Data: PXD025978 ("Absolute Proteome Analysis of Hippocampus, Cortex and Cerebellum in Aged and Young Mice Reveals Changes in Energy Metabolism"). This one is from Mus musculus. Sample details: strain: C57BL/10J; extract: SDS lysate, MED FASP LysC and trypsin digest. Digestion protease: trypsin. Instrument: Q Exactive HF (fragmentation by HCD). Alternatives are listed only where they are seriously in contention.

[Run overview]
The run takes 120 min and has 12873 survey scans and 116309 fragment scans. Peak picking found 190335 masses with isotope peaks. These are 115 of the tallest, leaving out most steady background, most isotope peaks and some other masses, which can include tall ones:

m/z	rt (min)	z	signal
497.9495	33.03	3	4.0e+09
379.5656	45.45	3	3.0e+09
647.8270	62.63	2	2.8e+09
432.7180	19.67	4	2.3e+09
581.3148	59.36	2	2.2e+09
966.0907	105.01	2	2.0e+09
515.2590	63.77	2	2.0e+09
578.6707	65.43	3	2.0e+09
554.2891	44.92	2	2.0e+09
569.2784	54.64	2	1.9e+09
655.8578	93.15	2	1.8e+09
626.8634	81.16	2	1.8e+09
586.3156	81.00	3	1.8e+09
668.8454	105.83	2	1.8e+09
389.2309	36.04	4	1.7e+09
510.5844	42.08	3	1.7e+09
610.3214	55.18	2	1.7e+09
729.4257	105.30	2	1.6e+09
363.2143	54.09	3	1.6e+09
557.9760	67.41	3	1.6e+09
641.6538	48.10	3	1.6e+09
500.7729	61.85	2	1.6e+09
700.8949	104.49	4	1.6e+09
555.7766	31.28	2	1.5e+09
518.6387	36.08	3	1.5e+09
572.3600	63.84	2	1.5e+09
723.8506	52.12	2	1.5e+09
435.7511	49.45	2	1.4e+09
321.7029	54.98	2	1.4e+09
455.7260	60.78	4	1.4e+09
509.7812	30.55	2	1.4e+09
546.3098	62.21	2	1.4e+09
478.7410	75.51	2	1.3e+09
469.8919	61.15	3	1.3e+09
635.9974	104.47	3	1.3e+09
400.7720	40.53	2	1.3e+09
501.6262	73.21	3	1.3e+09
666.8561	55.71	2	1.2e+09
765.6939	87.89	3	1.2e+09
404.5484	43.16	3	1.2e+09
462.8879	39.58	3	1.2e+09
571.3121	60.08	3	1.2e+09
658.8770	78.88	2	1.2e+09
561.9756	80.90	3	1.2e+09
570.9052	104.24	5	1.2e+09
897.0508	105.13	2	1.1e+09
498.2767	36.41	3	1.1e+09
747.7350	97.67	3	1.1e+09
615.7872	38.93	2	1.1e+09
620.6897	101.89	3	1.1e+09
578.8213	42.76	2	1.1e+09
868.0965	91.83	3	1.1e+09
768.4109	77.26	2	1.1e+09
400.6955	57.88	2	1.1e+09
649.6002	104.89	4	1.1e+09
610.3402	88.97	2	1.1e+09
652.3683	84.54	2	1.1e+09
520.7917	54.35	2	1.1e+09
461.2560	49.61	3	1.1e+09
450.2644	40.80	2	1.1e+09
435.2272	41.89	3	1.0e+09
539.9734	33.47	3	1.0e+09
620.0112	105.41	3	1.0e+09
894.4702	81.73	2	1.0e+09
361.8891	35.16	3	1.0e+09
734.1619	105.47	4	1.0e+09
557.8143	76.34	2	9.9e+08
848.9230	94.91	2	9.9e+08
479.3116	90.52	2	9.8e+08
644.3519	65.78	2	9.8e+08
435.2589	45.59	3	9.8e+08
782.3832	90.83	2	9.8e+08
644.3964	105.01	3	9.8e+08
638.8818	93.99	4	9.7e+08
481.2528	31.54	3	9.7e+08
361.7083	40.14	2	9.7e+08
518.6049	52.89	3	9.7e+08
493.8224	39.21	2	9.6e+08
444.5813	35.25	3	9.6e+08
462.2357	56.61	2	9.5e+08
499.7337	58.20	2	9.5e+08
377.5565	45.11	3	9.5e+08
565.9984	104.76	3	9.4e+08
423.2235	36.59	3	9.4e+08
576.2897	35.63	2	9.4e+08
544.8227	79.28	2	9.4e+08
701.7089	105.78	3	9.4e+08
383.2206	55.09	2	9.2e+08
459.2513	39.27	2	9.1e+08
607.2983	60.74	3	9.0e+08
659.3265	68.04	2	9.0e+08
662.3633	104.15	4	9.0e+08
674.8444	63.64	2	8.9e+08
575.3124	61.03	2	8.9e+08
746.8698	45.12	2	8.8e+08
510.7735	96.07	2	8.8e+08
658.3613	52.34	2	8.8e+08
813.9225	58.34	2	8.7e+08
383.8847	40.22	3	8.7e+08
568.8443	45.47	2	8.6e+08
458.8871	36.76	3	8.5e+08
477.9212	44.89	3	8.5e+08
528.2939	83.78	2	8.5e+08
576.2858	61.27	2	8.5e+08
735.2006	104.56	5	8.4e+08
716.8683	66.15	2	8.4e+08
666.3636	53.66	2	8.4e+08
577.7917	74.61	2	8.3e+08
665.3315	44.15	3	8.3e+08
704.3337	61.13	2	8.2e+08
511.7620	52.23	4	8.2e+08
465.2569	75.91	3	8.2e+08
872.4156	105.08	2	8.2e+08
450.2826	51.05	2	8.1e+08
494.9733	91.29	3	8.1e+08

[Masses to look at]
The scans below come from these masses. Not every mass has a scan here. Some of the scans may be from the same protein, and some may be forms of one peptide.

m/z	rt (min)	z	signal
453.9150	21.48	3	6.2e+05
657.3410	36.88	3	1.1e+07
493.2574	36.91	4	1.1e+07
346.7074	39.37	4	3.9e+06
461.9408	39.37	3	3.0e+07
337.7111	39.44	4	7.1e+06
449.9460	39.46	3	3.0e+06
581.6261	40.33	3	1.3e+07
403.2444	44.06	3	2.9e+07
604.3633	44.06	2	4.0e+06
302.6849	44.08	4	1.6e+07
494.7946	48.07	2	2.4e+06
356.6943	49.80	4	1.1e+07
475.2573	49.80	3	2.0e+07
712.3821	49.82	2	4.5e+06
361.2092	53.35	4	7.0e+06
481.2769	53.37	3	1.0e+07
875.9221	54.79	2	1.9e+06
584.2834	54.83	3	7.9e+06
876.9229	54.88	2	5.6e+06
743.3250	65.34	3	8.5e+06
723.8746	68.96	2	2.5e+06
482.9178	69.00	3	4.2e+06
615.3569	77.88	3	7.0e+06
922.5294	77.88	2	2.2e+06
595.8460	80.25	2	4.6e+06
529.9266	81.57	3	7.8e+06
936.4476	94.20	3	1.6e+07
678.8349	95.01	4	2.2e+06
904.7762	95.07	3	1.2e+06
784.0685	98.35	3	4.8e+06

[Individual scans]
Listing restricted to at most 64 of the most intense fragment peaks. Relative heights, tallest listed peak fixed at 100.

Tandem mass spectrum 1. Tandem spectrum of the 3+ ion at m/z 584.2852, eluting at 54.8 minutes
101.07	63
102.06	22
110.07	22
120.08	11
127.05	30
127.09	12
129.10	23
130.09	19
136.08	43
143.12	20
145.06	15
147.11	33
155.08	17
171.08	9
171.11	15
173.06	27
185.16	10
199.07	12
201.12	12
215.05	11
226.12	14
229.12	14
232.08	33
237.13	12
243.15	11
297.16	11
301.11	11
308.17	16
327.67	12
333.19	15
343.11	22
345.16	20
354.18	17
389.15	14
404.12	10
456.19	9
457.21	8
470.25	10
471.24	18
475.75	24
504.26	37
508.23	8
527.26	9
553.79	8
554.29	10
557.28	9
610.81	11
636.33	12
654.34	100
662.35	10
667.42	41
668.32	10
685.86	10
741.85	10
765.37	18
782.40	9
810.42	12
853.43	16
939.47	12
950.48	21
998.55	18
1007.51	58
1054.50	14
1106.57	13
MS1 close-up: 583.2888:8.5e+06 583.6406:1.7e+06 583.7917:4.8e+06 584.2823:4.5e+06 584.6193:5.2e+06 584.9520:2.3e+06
What each peak is: 147.11 (y1 +K) | 333.19 (y2 +W) | 470.25 (y3 +H) | 557.28 (y4 +S) | 654.34 (y5 +P) | 327.67 (y5 2+) | 782.40 (y6 +Q) | 853.43 (y7 +A) | 950.48 (y8 +P) | 475.75 (y8 2+) | 1007.51 (y9 +G) | 504.26 (y9 2+) | 1106.57 (y10 +V) | 553.79 (y10 2+) | 173.06 (b2 +GD) | 301.11 (b3 +Q) | 404.12 (b4 +C) | 129.10 (y1-H2O) | 130.09 (y1-NH3) | 636.33 (y5-H2O) | 765.37 (y6-NH3) | 145.06 (a2) | 127.09 (internal-GP-CO) | 155.08 (internal-GP) | 226.12 (internal-QP) | 232.08 (internal-QC) | 297.16 (internal-PAQ) | 345.16 (internal-CQL) | 354.18 (internal-GPAQ) | 508.23 (internal-PSHW) | 101.07 (immonium Q) | 110.07 (immonium H) | 554.29 (y10 2+ 13C)
Suggested sequence: GDQCQLVGPAQPSHWK
Reliability: high
Protein: Plectin (Plec, Q9QXS1)

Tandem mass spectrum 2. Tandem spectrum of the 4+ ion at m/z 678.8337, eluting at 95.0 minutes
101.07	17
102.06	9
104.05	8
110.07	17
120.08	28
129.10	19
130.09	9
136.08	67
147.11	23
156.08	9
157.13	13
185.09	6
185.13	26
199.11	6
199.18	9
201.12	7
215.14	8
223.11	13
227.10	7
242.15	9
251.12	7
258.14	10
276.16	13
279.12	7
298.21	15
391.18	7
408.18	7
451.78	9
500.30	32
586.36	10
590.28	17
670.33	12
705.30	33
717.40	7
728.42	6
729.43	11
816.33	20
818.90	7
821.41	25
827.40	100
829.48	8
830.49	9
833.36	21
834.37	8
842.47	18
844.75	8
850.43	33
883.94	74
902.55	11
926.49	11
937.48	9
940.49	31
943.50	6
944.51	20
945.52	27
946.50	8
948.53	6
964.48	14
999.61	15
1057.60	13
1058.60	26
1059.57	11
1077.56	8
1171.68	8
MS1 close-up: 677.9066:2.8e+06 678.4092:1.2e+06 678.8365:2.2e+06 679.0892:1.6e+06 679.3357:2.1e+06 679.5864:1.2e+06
What each peak is: 147.11 (y1 +K) | 276.16 (y2 +E) | 391.18 (y3 +D) | 590.28 (y5 +AQ) | 705.30 (y6 +D) | 833.36 (y7 +Q) | 937.48 (y16 2+) | 821.41 (y21 3+) | 850.43 (y22 3+ +S) | 827.40 (b14 2+) | 883.94 (b15 2+ +L) | 940.49 (b16 2+ +L) | 129.10 (y1-H2O) | 130.09 (y1-NH3) | 258.14 (y2-H2O) | 251.12 (y4-H2O 2+) | 816.33 (y7-NH3) | 408.18 (y7-H2O 2+) | 818.90 (b14-NH3 2+) | 223.11 (a2) | 201.12 (internal-TV) | 215.14 (internal-TI) | 242.15 (internal-LQ) | 101.07 (immonium Q) | 102.06 (immonium E) | 136.08 (immonium Y)
Suggested sequence: YSCDRTITVTRLEDLLQDAQDEK
Reliability: high
Protein: Plectin (Plec, Q9QXS1)

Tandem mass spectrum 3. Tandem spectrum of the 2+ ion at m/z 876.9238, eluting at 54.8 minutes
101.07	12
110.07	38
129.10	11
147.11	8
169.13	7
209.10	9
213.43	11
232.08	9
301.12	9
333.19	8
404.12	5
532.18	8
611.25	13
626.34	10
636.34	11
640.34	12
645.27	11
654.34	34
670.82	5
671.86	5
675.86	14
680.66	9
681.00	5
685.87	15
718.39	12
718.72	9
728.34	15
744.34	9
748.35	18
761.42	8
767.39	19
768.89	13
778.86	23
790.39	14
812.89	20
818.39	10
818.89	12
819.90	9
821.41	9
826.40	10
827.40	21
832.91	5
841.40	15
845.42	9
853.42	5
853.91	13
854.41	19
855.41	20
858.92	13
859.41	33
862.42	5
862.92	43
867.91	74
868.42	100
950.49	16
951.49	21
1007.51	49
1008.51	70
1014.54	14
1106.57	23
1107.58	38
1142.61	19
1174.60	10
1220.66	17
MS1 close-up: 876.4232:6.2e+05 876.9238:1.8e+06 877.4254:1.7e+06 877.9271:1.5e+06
What each peak is: 147.11 (y1 +K) | 333.19 (y2 +W) | 654.34 (y5 +PSH) | 950.49 (y8 +PAQ) | 1007.51 (y9 +G) | 1106.57 (y10 +V) | 301.12 (b3 +GDQ) | 404.12 (b4 +C) | 532.18 (b5 +Q) | 645.27 (b6 +L) | 744.34 (b7 +V) | 129.10 (y1-H2O) | 636.34 (y5-H2O) | 101.07 (immonium Q) | 110.07 (immonium H) | 951.49 (y8 13C) | 1008.51 (y9 13C) | 1107.58 (y10 13C)
Suggested sequence: GDQCQLVGPAQPSHWK selected as M+2
Reliability: high
Protein: Plectin (Plec, Q9QXS1)

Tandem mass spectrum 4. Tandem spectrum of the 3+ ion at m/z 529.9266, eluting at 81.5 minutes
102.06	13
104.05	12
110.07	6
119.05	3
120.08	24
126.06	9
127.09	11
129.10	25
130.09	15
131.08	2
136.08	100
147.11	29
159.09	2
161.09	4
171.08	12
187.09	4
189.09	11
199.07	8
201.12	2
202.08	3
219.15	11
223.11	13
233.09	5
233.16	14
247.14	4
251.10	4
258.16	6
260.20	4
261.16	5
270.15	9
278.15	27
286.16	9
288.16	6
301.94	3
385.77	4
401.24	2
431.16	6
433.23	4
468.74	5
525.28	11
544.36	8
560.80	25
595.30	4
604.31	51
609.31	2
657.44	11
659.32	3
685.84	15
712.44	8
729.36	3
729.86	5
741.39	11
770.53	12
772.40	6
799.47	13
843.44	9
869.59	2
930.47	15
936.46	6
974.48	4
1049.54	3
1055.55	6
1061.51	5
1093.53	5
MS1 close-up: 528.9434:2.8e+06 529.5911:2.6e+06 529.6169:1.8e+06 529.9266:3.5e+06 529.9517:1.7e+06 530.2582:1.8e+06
What each peak is: 147.11 (y1 +K) | 278.15 (y2 +M) | 936.46 (y7) | 468.74 (y7 2+) | 525.28 (y8 2+ +L) | 560.80 (y9 2+ +A) | 604.31 (y10 2+ +S) | 685.84 (y11 2+ +Y) | 729.36 (y12 2+ +S) | 129.10 (y1-H2O) | 130.09 (y1-NH3) | 595.30 (y10-H2O 2+) | 199.07 (b2-H2O) | 102.06 (a1) | 189.09 (a2) | 223.11 (internal-SY-CO) | 233.09 (internal-SY-H2O) | 251.10 (internal-SY) | 104.05 (immonium M) | 136.08 (immonium Y) | 729.86 (y12 2+ 13C)
Suggested sequence: ESYSALMRELEMK selected as M+1
Reliability: high
Protein: Plectin (Plec, Q9QXS1)

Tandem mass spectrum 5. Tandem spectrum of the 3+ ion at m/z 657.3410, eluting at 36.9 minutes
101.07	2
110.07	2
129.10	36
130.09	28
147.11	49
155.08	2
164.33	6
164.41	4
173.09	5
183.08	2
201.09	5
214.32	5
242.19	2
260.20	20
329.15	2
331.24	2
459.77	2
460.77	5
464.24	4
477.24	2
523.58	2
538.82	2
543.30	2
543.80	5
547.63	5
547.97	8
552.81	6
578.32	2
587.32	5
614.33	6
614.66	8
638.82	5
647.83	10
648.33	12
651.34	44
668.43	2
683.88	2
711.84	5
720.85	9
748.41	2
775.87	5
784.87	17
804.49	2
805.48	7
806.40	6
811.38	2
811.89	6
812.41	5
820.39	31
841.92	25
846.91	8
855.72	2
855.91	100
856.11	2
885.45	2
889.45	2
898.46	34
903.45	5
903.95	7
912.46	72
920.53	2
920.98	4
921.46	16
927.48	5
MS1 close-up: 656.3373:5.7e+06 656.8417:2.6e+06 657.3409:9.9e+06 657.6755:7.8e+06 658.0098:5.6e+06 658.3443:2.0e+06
What each peak is: 147.11 (y1 +K) | 260.20 (y2 +L) | 331.24 (y3 +A) | 543.30 (y10 2+) | 547.63 (y15 3+) | 885.45 (y16 2+ +E) | 920.98 (y17 2+ +A) | 201.09 (b2 +EA) | 720.85 (b13 2+) | 784.87 (b14 2+ +Q) | 820.39 (b15 2+ +A) | 855.91 (b16 2+ +A) | 912.46 (b17 2+ +L) | 129.10 (y1-H2O) | 130.09 (y1-NH3) | 242.19 (y2-H2O) | 683.88 (y13-NH3 2+) | 748.41 (y14-NH3 2+) | 183.08 (b2-H2O) | 711.84 (b13-H2O 2+) | 775.87 (b14-H2O 2+) | 811.38 (b15-H2O 2+) | 811.89 (b15-NH3 2+) | 846.91 (b16-H2O 2+) | 903.45 (b17-H2O 2+) | 903.95 (b17-NH3 2+) | 173.09 (a2) | 651.34 (parent-H2O 3+) | 329.15 (internal-AEQ) | 101.07 (immonium Q) | 547.97 (y15 3+ 13C)
Suggested sequence: EAEQEAARRAQAEQAALK
Reliability: fairly high
Protein: Plectin (Plec, Q9QXS1)

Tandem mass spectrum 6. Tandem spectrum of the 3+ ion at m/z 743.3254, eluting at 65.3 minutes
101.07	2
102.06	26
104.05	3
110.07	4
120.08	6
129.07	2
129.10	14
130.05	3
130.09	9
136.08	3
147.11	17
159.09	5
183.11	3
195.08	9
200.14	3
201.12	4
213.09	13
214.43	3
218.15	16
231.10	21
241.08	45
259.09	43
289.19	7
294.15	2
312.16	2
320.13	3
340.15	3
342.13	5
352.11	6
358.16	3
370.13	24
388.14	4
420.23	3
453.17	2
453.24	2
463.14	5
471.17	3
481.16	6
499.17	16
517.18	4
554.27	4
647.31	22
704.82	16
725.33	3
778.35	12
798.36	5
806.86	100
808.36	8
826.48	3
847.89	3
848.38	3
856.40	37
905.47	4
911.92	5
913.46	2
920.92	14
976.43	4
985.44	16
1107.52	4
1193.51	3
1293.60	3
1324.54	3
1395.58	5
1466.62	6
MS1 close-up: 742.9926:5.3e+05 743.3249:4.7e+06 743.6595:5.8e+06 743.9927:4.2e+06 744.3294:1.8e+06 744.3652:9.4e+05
What each peak is: 147.11 (y1 +K) | 218.15 (y2 +A) | 289.19 (y3 +A) | 420.23 (y4 +M) | 905.47 (y8) | 453.24 (y8 2+) | 1107.52 (y10 +SD) | 554.27 (y10 2+) | 1293.60 (y11 +W) | 647.31 (y11 2+) | 704.82 (y12 2+ +D) | 778.35 (y13 2+ +F) | 806.86 (y14 2+ +G) | 856.40 (y15 2+ +V) | 920.92 (y16 2+ +E) | 985.44 (y17 2+ +E) | 259.09 (b2 +EE) | 388.14 (b3 +E) | 517.18 (b4 +E) | 129.10 (y1-H2O) | 130.09 (y1-NH3) | 200.14 (y2-H2O) | 201.12 (y2-NH3) | 798.36 (y14-NH3 2+) | 911.92 (y16-H2O 2+) | 976.43 (y17-H2O 2+) | 241.08 (b2-H2O) | 370.13 (b3-H2O) | 499.17 (b4-H2O) | 102.06 (a1) | 231.10 (a2) | 320.13 (internal-GFD) | 340.15 (internal-EEV-H2O) | 358.16 (internal-EEV) | 104.05 (immonium M) | 120.08 (immonium F) | 159.09 (immonium W)
Suggested sequence: EEEEVGFDWSDRNTNMAAK
Reliability: high
Protein: Plectin (Plec, Q9QXS1)

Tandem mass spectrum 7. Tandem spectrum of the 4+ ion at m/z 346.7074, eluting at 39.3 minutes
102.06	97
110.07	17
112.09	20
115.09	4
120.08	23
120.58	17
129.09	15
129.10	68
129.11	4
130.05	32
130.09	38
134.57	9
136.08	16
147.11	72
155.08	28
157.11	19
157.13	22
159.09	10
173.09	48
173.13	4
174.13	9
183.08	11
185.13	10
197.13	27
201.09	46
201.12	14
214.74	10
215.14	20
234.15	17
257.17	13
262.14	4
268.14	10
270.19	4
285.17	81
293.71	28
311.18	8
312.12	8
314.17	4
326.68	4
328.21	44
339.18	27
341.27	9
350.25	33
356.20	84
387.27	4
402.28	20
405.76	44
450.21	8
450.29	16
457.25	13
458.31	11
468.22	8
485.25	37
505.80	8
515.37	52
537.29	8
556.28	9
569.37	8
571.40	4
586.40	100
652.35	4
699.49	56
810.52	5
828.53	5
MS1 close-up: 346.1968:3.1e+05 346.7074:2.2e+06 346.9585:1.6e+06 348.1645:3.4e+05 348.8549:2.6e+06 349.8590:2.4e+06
What each peak is: 147.11 (y1 +K) | 402.28 (y3 +RV) | 515.37 (y4 +L) | 586.40 (y5 +A) | 293.71 (y5 2+) | 699.49 (y6 +L) | 350.25 (y6 2+) | 828.53 (y7 +E) | 450.29 (y8 2+ +A) | 285.17 (b2 +RQ) | 356.20 (b3 +A) | 485.25 (b4 +E) | 556.28 (b5 +A) | 129.10 (y1-H2O) | 130.09 (y1-NH3) | 569.37 (y5-NH3) | 810.52 (y7-H2O) | 405.76 (y7-H2O 2+) | 505.80 (y9-H2O 2+) | 268.14 (b2-NH3) | 134.57 (b2-NH3 2+) | 339.18 (b3-NH3) | 468.22 (b4-NH3) | 129.11 (a1) | 257.17 (a2) | 328.21 (a3) | 457.25 (a4) | 157.13 (internal-LA-CO) | 173.09 (internal-AE-CO) | 183.08 (internal-AE-H2O) | 185.13 (internal-LA) | 201.09 (internal-AE) | 270.19 (internal-LR) | 314.17 (internal-AEL) | 102.06 (immonium E) | 112.09 (immonium R-NH3)
Suggested sequence: RQAEAELALRVK
Reliability: high
Protein: Plectin (Plec, Q9QXS1)

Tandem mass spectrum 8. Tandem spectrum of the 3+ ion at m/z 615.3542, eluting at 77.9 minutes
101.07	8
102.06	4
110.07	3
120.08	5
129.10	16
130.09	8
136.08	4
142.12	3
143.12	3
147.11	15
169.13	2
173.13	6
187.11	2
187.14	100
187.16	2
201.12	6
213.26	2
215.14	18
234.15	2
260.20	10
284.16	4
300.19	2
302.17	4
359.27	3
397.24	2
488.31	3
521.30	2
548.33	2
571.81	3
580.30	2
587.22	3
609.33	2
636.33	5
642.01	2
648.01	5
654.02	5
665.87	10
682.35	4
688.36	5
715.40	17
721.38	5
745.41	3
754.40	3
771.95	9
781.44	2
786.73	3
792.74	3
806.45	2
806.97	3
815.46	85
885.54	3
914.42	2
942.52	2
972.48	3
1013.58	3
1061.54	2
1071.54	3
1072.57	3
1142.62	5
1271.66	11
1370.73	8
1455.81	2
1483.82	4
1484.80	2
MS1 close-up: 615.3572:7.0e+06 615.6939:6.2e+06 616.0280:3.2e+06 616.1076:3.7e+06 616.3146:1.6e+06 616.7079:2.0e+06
What each peak is: 147.11 (y1 +K) | 260.20 (y2 +L) | 359.27 (y3 +V) | 488.31 (y4 +E) | 745.41 (y7 +GAE) | 1061.54 (y10 +STQ) | 609.33 (y11 2+ +R) | 665.87 (y12 2+ +I) | 715.40 (y13 2+ +V) | 771.95 (y14 2+ +L) | 815.46 (y15 2+ +S) | 215.14 (b2 +TI) | 302.17 (b3 +S) | 129.10 (y1-H2O) | 130.09 (y1-NH3) | 284.16 (b3-H2O) | 397.24 (b4-H2O) | 187.14 (a2) | 173.13 (internal-IS-CO) | 201.12 (internal-IS) | 300.19 (internal-SLV) | 101.07 (immonium Q) | 102.06 (immonium E)
Suggested sequence: TISLVIRSTQGAEEVLK
Reliability: high
Protein: Plectin (Plec, Q9QXS1)

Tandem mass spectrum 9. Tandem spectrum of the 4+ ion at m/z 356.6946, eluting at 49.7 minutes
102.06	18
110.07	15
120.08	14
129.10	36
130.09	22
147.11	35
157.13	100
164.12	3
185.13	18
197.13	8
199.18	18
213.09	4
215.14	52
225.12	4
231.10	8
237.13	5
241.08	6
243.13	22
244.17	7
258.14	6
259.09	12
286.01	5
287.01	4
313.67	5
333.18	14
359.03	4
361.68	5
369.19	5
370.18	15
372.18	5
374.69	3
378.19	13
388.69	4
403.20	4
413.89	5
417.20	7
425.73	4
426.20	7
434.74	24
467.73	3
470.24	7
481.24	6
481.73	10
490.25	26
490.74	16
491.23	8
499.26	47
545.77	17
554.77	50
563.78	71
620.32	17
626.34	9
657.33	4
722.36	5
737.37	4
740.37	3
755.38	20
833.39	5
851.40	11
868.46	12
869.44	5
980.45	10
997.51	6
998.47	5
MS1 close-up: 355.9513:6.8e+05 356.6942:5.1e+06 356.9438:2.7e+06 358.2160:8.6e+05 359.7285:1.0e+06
What each peak is: 147.11 (y1 +K) | 333.18 (y3 +GE) | 470.24 (y4 +H) | 626.34 (y5 +R) | 313.67 (y5 2+) | 755.38 (y6 +E) | 378.19 (y6 2+) | 868.46 (y7 +I) | 434.74 (y7 2+) | 997.51 (y8 +E) | 499.26 (y8 2+) | 563.78 (y9 2+ +E) | 620.32 (y10 2+ +L) | 413.89 (y10 3+) | 185.13 (b2 +AL) | 129.10 (y1-H2O) | 130.09 (y1-NH3) | 258.14 (y2-H2O) | 737.37 (y6-H2O) | 369.19 (y6-H2O 2+) | 425.73 (y7-H2O 2+) | 490.25 (y8-H2O 2+) | 490.74 (y8-NH3 2+) | 554.77 (y9-H2O 2+) | 157.13 (a2) | 215.14 (internal-LE-CO) | 225.12 (internal-LE-H2O) | 231.10 (internal-EE-CO) | 241.08 (internal-EE-H2O) | 243.13 (internal-LE) | 259.09 (internal-EE) | 372.18 (internal-LEE) | 102.06 (immonium E) | 110.07 (immonium H)
Suggested sequence: ALLEEIERHGEK
Reliability: high
Protein: Plectin (Plec, Q9QXS1)

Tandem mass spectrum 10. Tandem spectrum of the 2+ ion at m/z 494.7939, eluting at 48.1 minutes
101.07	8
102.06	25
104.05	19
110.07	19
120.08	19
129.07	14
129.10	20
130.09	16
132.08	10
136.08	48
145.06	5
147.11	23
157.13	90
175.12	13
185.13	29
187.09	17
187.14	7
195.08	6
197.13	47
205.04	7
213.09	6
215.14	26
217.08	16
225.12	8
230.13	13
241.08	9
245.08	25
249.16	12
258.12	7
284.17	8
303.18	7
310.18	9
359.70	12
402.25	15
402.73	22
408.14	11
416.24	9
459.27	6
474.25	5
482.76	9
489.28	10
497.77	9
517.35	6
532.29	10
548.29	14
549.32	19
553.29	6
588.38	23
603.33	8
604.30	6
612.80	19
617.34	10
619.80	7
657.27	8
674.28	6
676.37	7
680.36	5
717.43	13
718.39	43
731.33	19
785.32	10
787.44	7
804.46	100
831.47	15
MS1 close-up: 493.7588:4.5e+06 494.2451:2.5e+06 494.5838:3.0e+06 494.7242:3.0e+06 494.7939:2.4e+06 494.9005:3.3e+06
What each peak is: 147.11 (y1 +K) | 517.35 (y4 +TRL) | 588.38 (y5 +A) | 717.43 (y6 +E) | 804.46 (y7 +S) | 402.73 (y7 2+) | 459.27 (y8 2+ +I) | 185.13 (b2 +AI) | 129.10 (y1-H2O) | 130.09 (y1-NH3) | 157.13 (a2) | 102.06 (immonium E)
Suggested sequence: AISEATRLK
Reliability: high
Protein: Plectin (Plec, Q9QXS1)

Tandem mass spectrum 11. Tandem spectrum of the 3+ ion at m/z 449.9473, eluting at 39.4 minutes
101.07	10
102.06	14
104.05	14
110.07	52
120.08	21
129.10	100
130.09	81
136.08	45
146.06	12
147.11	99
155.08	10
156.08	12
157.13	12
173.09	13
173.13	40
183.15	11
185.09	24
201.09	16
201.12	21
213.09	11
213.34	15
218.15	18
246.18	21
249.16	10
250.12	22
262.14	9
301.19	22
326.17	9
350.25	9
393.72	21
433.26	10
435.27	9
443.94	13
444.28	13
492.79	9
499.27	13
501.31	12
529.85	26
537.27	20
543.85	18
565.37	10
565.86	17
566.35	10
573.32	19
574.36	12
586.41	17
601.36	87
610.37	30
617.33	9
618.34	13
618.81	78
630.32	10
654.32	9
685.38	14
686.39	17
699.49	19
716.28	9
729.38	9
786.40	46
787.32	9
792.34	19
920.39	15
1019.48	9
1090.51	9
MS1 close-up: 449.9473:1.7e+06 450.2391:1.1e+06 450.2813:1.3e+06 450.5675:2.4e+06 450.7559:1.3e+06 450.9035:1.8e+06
What each peak is: 147.11 (y1 +K) | 262.14 (y2 +D) | 574.36 (y9 2+) | 201.12 (b2 +TV) | 543.85 (b9 2+) | 601.36 (b10 2+ +D) | 129.10 (y1-H2O) | 130.09 (y1-NH3) | 173.13 (a2) | 443.94 (parent-H2O 3+) | 326.17 (internal-PLD) | 110.07 (immonium H) | 444.28 (parent-H2O 3+ 13C)
Suggested sequence: TVHRLRLPLDK
Reliability: fairly high
Protein: Plectin (Plec, Q9QXS1)

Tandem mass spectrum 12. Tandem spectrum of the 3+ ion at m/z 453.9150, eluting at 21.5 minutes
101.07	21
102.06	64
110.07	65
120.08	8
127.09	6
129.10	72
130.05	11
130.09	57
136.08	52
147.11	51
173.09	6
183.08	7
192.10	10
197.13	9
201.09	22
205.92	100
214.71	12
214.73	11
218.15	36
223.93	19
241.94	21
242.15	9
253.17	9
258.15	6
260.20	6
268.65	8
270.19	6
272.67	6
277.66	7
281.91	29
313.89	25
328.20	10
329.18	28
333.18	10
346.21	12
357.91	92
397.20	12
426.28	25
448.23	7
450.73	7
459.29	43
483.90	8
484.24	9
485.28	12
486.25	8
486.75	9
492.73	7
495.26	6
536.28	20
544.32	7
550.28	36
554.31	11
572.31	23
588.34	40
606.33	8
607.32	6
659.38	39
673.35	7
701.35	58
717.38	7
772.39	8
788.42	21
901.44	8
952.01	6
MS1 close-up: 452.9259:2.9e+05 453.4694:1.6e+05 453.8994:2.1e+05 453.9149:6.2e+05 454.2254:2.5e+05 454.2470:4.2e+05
What each peak is: 147.11 (y1 +K) | 218.15 (y2 +A) | 346.21 (y3 +Q) | 459.29 (y4 +I) | 588.34 (y5 +E) | 659.38 (y6 +A) | 788.42 (y7 +E) | 270.19 (b2 +LR) | 485.28 (b4 +QS) | 572.31 (b5 +S) | 701.35 (b6 +E) | 772.39 (b7 +A) | 901.44 (b8 +E) | 607.32 (b11 2+ +IQA) | 129.10 (y1-H2O) | 130.09 (y1-NH3) | 328.20 (y3-H2O) | 329.18 (y3-NH3) | 253.17 (b2-NH3) | 127.09 (b2-NH3 2+) | 554.31 (b5-H2O) | 277.66 (b5-H2O 2+) | 544.32 (a5) | 101.07 (immonium Q) | 102.06 (immonium E)
Suggested sequence: LRQSSEAEIQAK
Reliability: high
Protein: Plectin (Plec, Q9QXS1)

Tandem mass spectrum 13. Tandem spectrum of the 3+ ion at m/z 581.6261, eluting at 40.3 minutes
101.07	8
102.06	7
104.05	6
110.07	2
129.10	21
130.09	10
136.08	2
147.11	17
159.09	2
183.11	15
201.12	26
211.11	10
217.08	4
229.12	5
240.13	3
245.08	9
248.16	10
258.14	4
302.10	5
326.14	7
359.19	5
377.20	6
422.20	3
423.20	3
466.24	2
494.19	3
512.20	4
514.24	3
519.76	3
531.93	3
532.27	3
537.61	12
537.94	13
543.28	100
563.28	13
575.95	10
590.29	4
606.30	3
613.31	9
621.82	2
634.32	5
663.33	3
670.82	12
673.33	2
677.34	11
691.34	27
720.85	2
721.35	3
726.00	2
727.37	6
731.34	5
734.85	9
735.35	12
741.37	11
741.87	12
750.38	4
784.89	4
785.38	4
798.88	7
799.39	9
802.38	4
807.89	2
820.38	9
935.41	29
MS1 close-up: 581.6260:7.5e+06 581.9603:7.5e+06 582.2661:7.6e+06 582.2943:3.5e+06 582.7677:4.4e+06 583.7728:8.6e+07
What each peak is: 147.11 (y1 +K) | 532.27 (y4 +EQQ) | 543.28 (y14 3+) | 514.24 (b9 2+) | 606.30 (b11 2+ +IA) | 670.82 (b12 2+ +E) | 734.85 (b13 2+ +Q) | 798.88 (b14 2+ +Q) | 129.10 (y1-H2O) | 130.09 (y1-NH3) | 258.14 (y2-NH3) | 423.20 (b4-NH3) | 575.95 (parent-NH3 3+) | 101.07 (immonium Q) | 102.06 (immonium E) | 735.35 (b13 2+ 13C) | 799.39 (b14 2+ 13C)
Suggested sequence: DPARECAQRIAEQQK
Reliability: fairly high
Protein: Plectin (Plec, Q9QXS1)
Probably co-isolated: EVDEGAWETK, 2+, precursor 582.27. Ions: 229.12 (b2) | 248.16 (y2) | 377.20 (y3) | 563.28 (y4) | 634.32 (y5) | 691.34 (y6) | 820.38 (y7) | 935.41 (y8)

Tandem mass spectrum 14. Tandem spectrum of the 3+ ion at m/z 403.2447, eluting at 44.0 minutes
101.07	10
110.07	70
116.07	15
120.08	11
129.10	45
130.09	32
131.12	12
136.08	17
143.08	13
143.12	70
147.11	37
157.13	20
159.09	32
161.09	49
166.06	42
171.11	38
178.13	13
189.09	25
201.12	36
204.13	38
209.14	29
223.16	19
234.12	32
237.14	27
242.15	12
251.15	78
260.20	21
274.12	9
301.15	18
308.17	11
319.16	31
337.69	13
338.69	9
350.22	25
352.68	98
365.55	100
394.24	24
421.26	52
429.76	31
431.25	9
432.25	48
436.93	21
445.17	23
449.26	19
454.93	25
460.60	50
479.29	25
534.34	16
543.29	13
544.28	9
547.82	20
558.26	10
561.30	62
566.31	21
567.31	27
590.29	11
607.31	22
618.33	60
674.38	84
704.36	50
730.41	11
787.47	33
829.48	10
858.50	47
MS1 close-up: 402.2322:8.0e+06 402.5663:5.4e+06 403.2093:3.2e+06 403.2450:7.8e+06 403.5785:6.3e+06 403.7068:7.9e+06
What each peak is: 147.11 (y1 +K) | 561.30 (y4 +ERE) | 674.38 (y5 +L) | 337.69 (y5 2+) | 787.47 (y6 +I) | 394.24 (y6 2+) | 858.50 (y7 +A) | 429.76 (y7 2+) | 479.29 (y8 2+ +V) | 547.82 (y9 2+ +H) | 365.55 (y9 3+) | 251.15 (b2 +LH) | 350.22 (b3 +V) | 421.26 (b4 +A) | 534.34 (b5 +I) | 129.10 (y1-H2O) | 130.09 (y1-NH3) | 543.29 (y4-H2O) | 544.28 (y4-NH3) | 223.16 (a2) | 308.17 (internal-HVA) | 110.07 (immonium H)
Suggested sequence: LHVAILEREK
Reliability: high
Protein: Plectin (Plec, Q9QXS1)

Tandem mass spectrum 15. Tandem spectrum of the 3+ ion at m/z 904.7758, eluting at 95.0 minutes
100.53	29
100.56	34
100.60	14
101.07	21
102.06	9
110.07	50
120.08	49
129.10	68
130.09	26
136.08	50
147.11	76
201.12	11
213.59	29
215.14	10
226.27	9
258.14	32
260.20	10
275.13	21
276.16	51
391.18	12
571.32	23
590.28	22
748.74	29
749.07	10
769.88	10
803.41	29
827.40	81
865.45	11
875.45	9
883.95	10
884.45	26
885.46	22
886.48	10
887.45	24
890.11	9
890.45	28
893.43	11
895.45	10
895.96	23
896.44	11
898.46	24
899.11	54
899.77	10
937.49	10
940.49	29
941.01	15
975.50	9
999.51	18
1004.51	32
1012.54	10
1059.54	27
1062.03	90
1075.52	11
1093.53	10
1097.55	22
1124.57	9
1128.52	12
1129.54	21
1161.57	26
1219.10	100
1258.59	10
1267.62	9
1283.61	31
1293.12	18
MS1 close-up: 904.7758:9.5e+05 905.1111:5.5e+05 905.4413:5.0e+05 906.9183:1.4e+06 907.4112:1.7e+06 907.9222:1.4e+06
Same neutral mass as scan 2, in a different charge state and at about the same time. Shared peaks include scan 2's b14 2+, b15 2+, b16 2+, y1, y2, y3, y5 and y16 2+.
What each peak is: 147.11 (y1 +K) | 276.16 (y2 +E) | 391.18 (y3 +D) | 590.28 (y5 +AQ) | 1059.54 (y9) | 937.49 (y16 2+) | 769.88 (b13 2+) | 827.40 (b14 2+ +D) | 883.95 (b15 2+ +L) | 940.49 (b16 2+ +L) | 1004.51 (b17 2+ +Q) | 1062.03 (b18 2+ +D) | 1097.55 (b19 2+ +A) | 1161.57 (b20 2+ +Q) | 1219.10 (b21 2+ +D) | 1283.61 (b22 2+ +E) | 129.10 (y1-H2O) | 130.09 (y1-NH3) | 258.14 (y2-H2O) | 899.11 (parent-NH3 3+) | 201.12 (internal-TV) | 215.14 (internal-TI) | 101.07 (immonium Q) | 102.06 (immonium E) | 136.08 (immonium Y)
Suggested sequence: YSCDRTITVTRLEDLLQDAQDEK
Reliability: high
Protein: Plectin (Plec, Q9QXS1)

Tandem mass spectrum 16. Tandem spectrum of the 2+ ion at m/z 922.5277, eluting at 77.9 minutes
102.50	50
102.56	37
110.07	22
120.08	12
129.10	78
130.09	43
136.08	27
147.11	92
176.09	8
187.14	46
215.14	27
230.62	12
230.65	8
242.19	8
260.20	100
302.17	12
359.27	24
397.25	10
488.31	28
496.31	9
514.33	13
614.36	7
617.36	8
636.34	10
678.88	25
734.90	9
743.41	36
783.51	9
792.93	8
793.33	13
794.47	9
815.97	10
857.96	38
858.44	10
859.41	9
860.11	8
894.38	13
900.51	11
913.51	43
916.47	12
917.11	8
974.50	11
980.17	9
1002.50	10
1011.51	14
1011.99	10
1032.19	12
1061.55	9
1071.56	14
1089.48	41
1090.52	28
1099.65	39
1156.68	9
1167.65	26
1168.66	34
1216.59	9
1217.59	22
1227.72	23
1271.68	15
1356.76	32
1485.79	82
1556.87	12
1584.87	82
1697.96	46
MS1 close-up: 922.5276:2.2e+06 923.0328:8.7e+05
Same neutral mass as scan 8, in a different charge state and at about the same time. Shared peaks include scan 8's b2, b3, y1, y2, y3, y4 and y10.
What each peak is: 147.11 (y1 +K) | 260.20 (y2 +L) | 359.27 (y3 +V) | 488.31 (y4 +E) | 617.36 (y5 +E) | 974.50 (y9) | 1061.55 (y10 +S) | 215.14 (b2 +TI) | 302.17 (b3 +S) | 514.33 (b5 +LV) | 783.51 (b7 +IR) | 1099.65 (b10 +STQ) | 1156.68 (b11 +G) | 1227.72 (b12 +A) | 614.36 (b12 2+) | 1356.76 (b13 +E) | 678.88 (b13 2+) | 1485.79 (b14 +E) | 743.41 (b14 2+) | 1584.87 (b15 +V) | 792.93 (b15 2+) | 1697.96 (b16 +L) | 129.10 (y1-H2O) | 130.09 (y1-NH3) | 242.19 (y2-H2O) | 397.25 (b4-H2O) | 496.31 (b5-H2O) | 187.14 (a2) | 1556.87 (a15)
Suggested sequence: TISLVIRSTQGAEEVLK
Reliability: high
Protein: Plectin (Plec, Q9QXS1)

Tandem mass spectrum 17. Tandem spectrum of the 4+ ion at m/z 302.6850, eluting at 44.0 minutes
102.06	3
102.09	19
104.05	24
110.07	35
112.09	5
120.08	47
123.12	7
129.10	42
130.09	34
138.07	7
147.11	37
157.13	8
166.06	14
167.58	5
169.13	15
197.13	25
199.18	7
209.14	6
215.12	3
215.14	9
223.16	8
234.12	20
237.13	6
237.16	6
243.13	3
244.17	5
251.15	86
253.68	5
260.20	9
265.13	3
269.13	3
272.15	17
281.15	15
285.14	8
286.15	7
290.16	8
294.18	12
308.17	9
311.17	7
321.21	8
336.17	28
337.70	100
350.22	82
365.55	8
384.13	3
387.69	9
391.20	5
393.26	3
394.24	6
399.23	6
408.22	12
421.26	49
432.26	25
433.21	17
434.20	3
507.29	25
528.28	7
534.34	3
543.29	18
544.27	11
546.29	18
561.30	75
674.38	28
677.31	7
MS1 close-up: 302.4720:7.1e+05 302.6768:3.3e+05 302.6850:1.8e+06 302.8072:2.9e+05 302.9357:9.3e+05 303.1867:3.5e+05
Same neutral mass as scan 14, at another charge and at about the same time. Shared peaks include scan 14's b4, b5, y1, y4, y5, y5 2+, y6 2+ and y9 3+.
What each peak is: 147.11 (y1 +K) | 432.26 (y3 +RE) | 561.30 (y4 +E) | 281.15 (y4 2+) | 674.38 (y5 +L) | 337.70 (y5 2+) | 394.24 (y6 2+ +I) | 365.55 (y9 3+ +HVA) | 251.15 (b2 +LH) | 350.22 (b3 +V) | 421.26 (b4 +A) | 534.34 (b5 +I) | 129.10 (y1-H2O) | 130.09 (y1-NH3) | 543.29 (y4-H2O) | 544.27 (y4-NH3) | 272.15 (y4-H2O 2+) | 223.16 (a2) | 393.26 (a4) | 209.14 (internal-HV-CO) | 215.14 (internal-LE-CO) | 237.13 (internal-HV) | 243.13 (internal-LE) | 286.15 (internal-ER) | 308.17 (internal-HVA) | 399.23 (internal-LER) | 528.28 (internal-LERE) | 102.06 (immonium E) | 110.07 (immonium H) | 112.09 (immonium R-NH3)
Suggested sequence: LHVAILEREK
Reliability: high
Protein: Plectin (Plec, Q9QXS1)

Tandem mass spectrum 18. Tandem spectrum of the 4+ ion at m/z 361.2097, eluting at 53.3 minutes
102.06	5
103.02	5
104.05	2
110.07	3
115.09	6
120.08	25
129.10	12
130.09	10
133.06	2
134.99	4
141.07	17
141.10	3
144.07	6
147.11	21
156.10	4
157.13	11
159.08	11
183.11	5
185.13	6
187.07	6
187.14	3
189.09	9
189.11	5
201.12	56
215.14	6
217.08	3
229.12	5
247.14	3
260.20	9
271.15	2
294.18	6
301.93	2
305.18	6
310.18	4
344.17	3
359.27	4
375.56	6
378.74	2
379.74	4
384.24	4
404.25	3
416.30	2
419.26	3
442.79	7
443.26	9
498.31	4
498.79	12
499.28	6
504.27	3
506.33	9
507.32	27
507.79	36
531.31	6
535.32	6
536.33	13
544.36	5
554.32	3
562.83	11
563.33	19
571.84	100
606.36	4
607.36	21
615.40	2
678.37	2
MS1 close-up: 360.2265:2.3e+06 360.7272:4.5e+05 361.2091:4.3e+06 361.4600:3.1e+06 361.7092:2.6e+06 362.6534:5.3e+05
What each peak is: 147.11 (y1 +K) | 416.30 (y3 +LR) | 544.36 (y4 +Q) | 615.40 (y5 +A) | 442.79 (y7 2+ +RL) | 507.32 (y8 2+ +E) | 571.84 (y9 2+ +E) | 419.26 (y10 3+ +I) | 187.07 (b2 +AD) | 129.10 (y1-H2O) | 130.09 (y1-NH3) | 498.31 (y8-H2O 2+) | 562.83 (y9-H2O 2+) | 563.33 (y9-NH3 2+) | 159.08 (a2) | 102.06 (immonium E)
Suggested sequence: ADIEERLAQLRK
Reliability: high
Protein: Plectin (Plec, Q9QXS1)

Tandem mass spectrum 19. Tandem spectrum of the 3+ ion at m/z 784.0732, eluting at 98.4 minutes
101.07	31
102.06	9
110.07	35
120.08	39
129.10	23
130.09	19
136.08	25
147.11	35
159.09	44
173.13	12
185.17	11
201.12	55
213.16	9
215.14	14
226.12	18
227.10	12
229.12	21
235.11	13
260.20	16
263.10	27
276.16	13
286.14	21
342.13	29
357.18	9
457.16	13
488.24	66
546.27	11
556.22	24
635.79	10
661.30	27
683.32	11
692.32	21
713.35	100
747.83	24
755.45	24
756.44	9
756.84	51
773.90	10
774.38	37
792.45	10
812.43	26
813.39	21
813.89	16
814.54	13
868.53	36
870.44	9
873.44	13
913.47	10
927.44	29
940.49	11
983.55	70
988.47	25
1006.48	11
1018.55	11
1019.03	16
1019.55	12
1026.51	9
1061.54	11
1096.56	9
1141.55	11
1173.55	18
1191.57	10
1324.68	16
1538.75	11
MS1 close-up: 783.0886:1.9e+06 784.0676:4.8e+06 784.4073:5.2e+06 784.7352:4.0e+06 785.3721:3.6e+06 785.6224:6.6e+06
What each peak is: 147.11 (y1 +K) | 276.16 (y2 +E) | 488.24 (y4 +PD) | 713.35 (y6 +PQ) | 357.18 (y6 2+) | 927.44 (y8 +DV) | 1026.51 (y9 +V) | 1061.54 (y19 2+) | 229.12 (b2 +DL) | 286.14 (b3 +G) | 868.53 (b8) | 983.55 (b9 +D) | 1324.68 (b12 +PED) | 129.10 (y1-H2O) | 130.09 (y1-NH3) | 201.12 (a2) | 226.12 (internal-PQ) | 227.10 (internal-PE) | 342.13 (internal-DPE) | 457.16 (internal-DPED) | 556.22 (internal-PEDVD) | 101.07 (immonium Q) | 102.06 (immonium E)
Suggested sequence: DLGVTRLLDPEDVDVPQPDEK
Reliability: fairly high
Protein: Plectin (Plec, Q9QXS1)

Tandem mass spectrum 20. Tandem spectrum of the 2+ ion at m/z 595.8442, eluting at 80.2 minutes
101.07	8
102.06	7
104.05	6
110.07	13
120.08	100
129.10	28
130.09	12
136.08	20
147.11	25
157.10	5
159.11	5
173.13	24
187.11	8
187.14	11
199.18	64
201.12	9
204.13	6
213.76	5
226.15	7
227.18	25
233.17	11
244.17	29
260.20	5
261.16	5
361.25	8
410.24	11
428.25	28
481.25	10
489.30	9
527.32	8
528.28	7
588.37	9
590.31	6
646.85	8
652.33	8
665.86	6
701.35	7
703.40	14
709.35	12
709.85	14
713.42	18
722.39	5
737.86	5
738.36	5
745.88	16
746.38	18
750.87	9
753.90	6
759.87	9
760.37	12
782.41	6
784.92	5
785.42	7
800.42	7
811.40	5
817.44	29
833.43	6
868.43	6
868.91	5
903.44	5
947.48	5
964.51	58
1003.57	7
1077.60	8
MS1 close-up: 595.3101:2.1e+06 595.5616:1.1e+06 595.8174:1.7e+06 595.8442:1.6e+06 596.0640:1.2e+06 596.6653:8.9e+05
What each peak is: 147.11 (y1 +K) | 260.20 (y2 +L) | 361.25 (y3 +T) | 489.30 (y4 +Q) | 588.37 (y5 +V) | 703.40 (y6 +D) | 817.44 (y7 +N) | 964.51 (y8 +F) | 1077.60 (y9 +L) | 227.18 (b2 +LL) | 129.10 (y1-H2O) | 130.09 (y1-NH3) | 800.42 (y7-NH3) | 947.48 (y8-NH3) | 199.18 (a2) | 233.17 (internal-LF-CO) | 261.16 (internal-LF) | 101.07 (immonium Q) | 120.08 (immonium F)
Suggested sequence: LLFNDVQTLK
Reliability: high
Protein: Plectin (Plec, Q9QXS1)

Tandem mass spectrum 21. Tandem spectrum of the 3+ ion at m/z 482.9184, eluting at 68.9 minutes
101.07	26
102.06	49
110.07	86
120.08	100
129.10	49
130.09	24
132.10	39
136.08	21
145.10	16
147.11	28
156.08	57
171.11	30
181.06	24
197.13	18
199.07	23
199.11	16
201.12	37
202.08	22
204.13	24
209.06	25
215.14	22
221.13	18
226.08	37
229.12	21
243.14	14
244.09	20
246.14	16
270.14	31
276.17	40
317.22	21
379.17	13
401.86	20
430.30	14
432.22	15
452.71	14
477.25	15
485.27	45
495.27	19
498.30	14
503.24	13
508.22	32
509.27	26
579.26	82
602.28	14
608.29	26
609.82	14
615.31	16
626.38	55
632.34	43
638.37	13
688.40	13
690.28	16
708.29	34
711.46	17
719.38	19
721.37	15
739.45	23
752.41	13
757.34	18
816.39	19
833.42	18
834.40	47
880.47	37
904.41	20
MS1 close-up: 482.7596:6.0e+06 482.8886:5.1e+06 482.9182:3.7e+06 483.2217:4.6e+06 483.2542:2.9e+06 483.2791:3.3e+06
What each peak is: 276.17 (y2 +TR) | 508.22 (y4 +CE) | 579.26 (y5 +A) | 609.82 (y10 2+) | 229.12 (b2 +DI) | 498.30 (b4 +RL) | 739.45 (b6 +QL) | 690.28 (y6-H2O) | 201.12 (a2) | 711.46 (a6) | 101.07 (immonium Q) | 102.06 (immonium E)
Suggested sequence: DIRLQLEACETR
Reliability: high
Protein: Plectin (Plec, Q9QXS1)
Probably co-isolated: KNELFSNL, 2+, precursor 482.76. Ions: 132.10 (y1) | 246.14 (y2) | 485.27 (b4) | 632.34 (b5) | 719.38 (b6) | 833.42 (b7)

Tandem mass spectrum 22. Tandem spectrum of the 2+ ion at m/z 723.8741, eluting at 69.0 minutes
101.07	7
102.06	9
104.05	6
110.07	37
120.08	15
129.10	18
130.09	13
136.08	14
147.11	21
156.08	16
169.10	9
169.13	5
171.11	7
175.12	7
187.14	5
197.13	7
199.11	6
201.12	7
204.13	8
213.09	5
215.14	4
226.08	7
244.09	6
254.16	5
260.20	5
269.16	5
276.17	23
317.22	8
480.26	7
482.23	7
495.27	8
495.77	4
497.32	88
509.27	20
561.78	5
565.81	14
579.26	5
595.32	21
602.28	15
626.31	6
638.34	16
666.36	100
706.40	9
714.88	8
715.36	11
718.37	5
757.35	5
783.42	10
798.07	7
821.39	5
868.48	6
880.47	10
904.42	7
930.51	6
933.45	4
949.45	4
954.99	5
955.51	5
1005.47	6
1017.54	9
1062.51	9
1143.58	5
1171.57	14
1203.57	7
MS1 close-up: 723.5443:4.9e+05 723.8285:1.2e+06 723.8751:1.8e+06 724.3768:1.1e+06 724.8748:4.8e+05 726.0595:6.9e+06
What each peak is: 175.12 (y1 +R) | 276.17 (y2 +T) | 579.26 (y5 +ACE) | 821.39 (y7 +LE) | 949.45 (y8 +Q) | 1062.51 (y9 +L) | 666.36 (y11 2+ +IR) | 868.48 (b7) | 1171.57 (b10 +ACE) | 201.12 (a2) | 1143.58 (a10) | 715.36 (parent-NH3 2+) | 101.07 (immonium Q) | 102.06 (immonium E)
Suggested sequence: DIRLQLEACETR
Reliability: high
Protein: Plectin (Plec, Q9QXS1)

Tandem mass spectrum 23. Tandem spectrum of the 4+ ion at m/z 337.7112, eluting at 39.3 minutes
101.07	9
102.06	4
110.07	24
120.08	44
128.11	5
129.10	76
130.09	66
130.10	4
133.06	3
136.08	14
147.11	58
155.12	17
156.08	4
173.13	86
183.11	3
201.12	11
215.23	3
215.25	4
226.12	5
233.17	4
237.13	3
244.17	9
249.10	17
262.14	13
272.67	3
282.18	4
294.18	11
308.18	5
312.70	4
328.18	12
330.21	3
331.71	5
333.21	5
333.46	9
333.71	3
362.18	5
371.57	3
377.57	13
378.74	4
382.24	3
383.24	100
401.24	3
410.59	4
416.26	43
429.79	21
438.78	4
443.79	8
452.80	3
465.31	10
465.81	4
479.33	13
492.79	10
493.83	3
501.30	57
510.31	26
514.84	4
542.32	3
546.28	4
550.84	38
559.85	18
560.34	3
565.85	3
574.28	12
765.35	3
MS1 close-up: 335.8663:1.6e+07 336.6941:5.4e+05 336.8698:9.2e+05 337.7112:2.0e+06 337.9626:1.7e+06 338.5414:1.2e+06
The same neutral mass as scan 11, at another charge and at about the same time. Recurring here: scan 11's b2, y1 and y2.
What each peak is: 147.11 (y1 +K) | 262.14 (y2 +D) | 383.24 (y9 3+) | 416.26 (y10 3+ +V) | 201.12 (b2 +TV) | 382.24 (b6 2+) | 438.78 (b7 2+ +L) | 401.24 (b10 3+ +PLD) | 129.10 (y1-H2O) | 130.09 (y1-NH3) | 183.11 (b2-H2O) | 173.13 (a2) | 333.21 (parent-H2O 4+) | 237.13 (internal-VH) | 110.07 (immonium H)
Suggested sequence: TVHRLRLPLDK
Reliability: fairly high
Protein: Plectin (Plec, Q9QXS1)

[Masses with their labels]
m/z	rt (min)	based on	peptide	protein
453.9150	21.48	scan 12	LRQSSEAEIQAK	Plec
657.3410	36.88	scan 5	EAEQEAARRAQAEQAALK	Plec
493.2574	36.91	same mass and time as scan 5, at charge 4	EAEQEAARRAQAEQAALK	Plec
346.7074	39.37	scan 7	RQAEAELALRVK	Plec
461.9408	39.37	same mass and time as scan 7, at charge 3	RQAEAELALRVK	Plec
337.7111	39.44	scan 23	TVHRLRLPLDK	Plec
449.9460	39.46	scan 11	TVHRLRLPLDK	Plec
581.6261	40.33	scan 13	DPARECAQRIAEQQK	Plec
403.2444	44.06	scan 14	LHVAILEREK	Plec
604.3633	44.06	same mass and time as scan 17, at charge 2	LHVAILEREK	Plec
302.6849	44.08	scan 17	LHVAILEREK	Plec
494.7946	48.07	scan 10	AISEATRLK	Plec
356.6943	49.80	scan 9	ALLEEIERHGEK	Plec
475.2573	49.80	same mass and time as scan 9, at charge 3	ALLEEIERHGEK	Plec
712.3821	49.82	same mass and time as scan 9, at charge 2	ALLEEIERHGEK	Plec
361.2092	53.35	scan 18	ADIEERLAQLRK	Plec
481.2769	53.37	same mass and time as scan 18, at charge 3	ADIEERLAQLRK	Plec
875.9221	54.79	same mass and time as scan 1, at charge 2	GDQCQLVGPAQPSHWK	Plec
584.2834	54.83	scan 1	GDQCQLVGPAQPSHWK	Plec
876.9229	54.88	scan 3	GDQCQLVGPAQPSHWK selected as M+2	Plec
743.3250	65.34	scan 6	EEEEVGFDWSDRNTNMAAK	Plec
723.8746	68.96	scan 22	DIRLQLEACETR	Plec
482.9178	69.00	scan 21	DIRLQLEACETR	Plec
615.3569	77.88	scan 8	TISLVIRSTQGAEEVLK	Plec
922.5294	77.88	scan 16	TISLVIRSTQGAEEVLK	Plec
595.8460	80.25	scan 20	LLFNDVQTLK	Plec
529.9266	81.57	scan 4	ESYSALMRELEMK selected as M+1	Plec
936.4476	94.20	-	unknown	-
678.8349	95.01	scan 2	YSCDRTITVTRLEDLLQDAQDEK	Plec
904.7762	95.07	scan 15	YSCDRTITVTRLEDLLQDAQDEK	Plec
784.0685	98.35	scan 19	DLGVTRLLDPEDVDVPQPDEK	Plec

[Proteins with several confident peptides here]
- Scans 1, 2, 3, 4, 5, 6, 7, 8, 9, 10, 11, 12, 13, 14, 15, 16, 17, 18, 19, 20, 21, 22 and 23: 17 peptides of Plectin (Plec, Q9QXS1). These scans cover residues 377-397, 521-530, 599-608, 781-799, 801-813, 894-916, 970-985, 1136-1173, 1235-1251, 1398-1409, 1570-1581, 1656-1667, 1986-1994, 2034-2045 and 2286-2303 of its 4691 residues.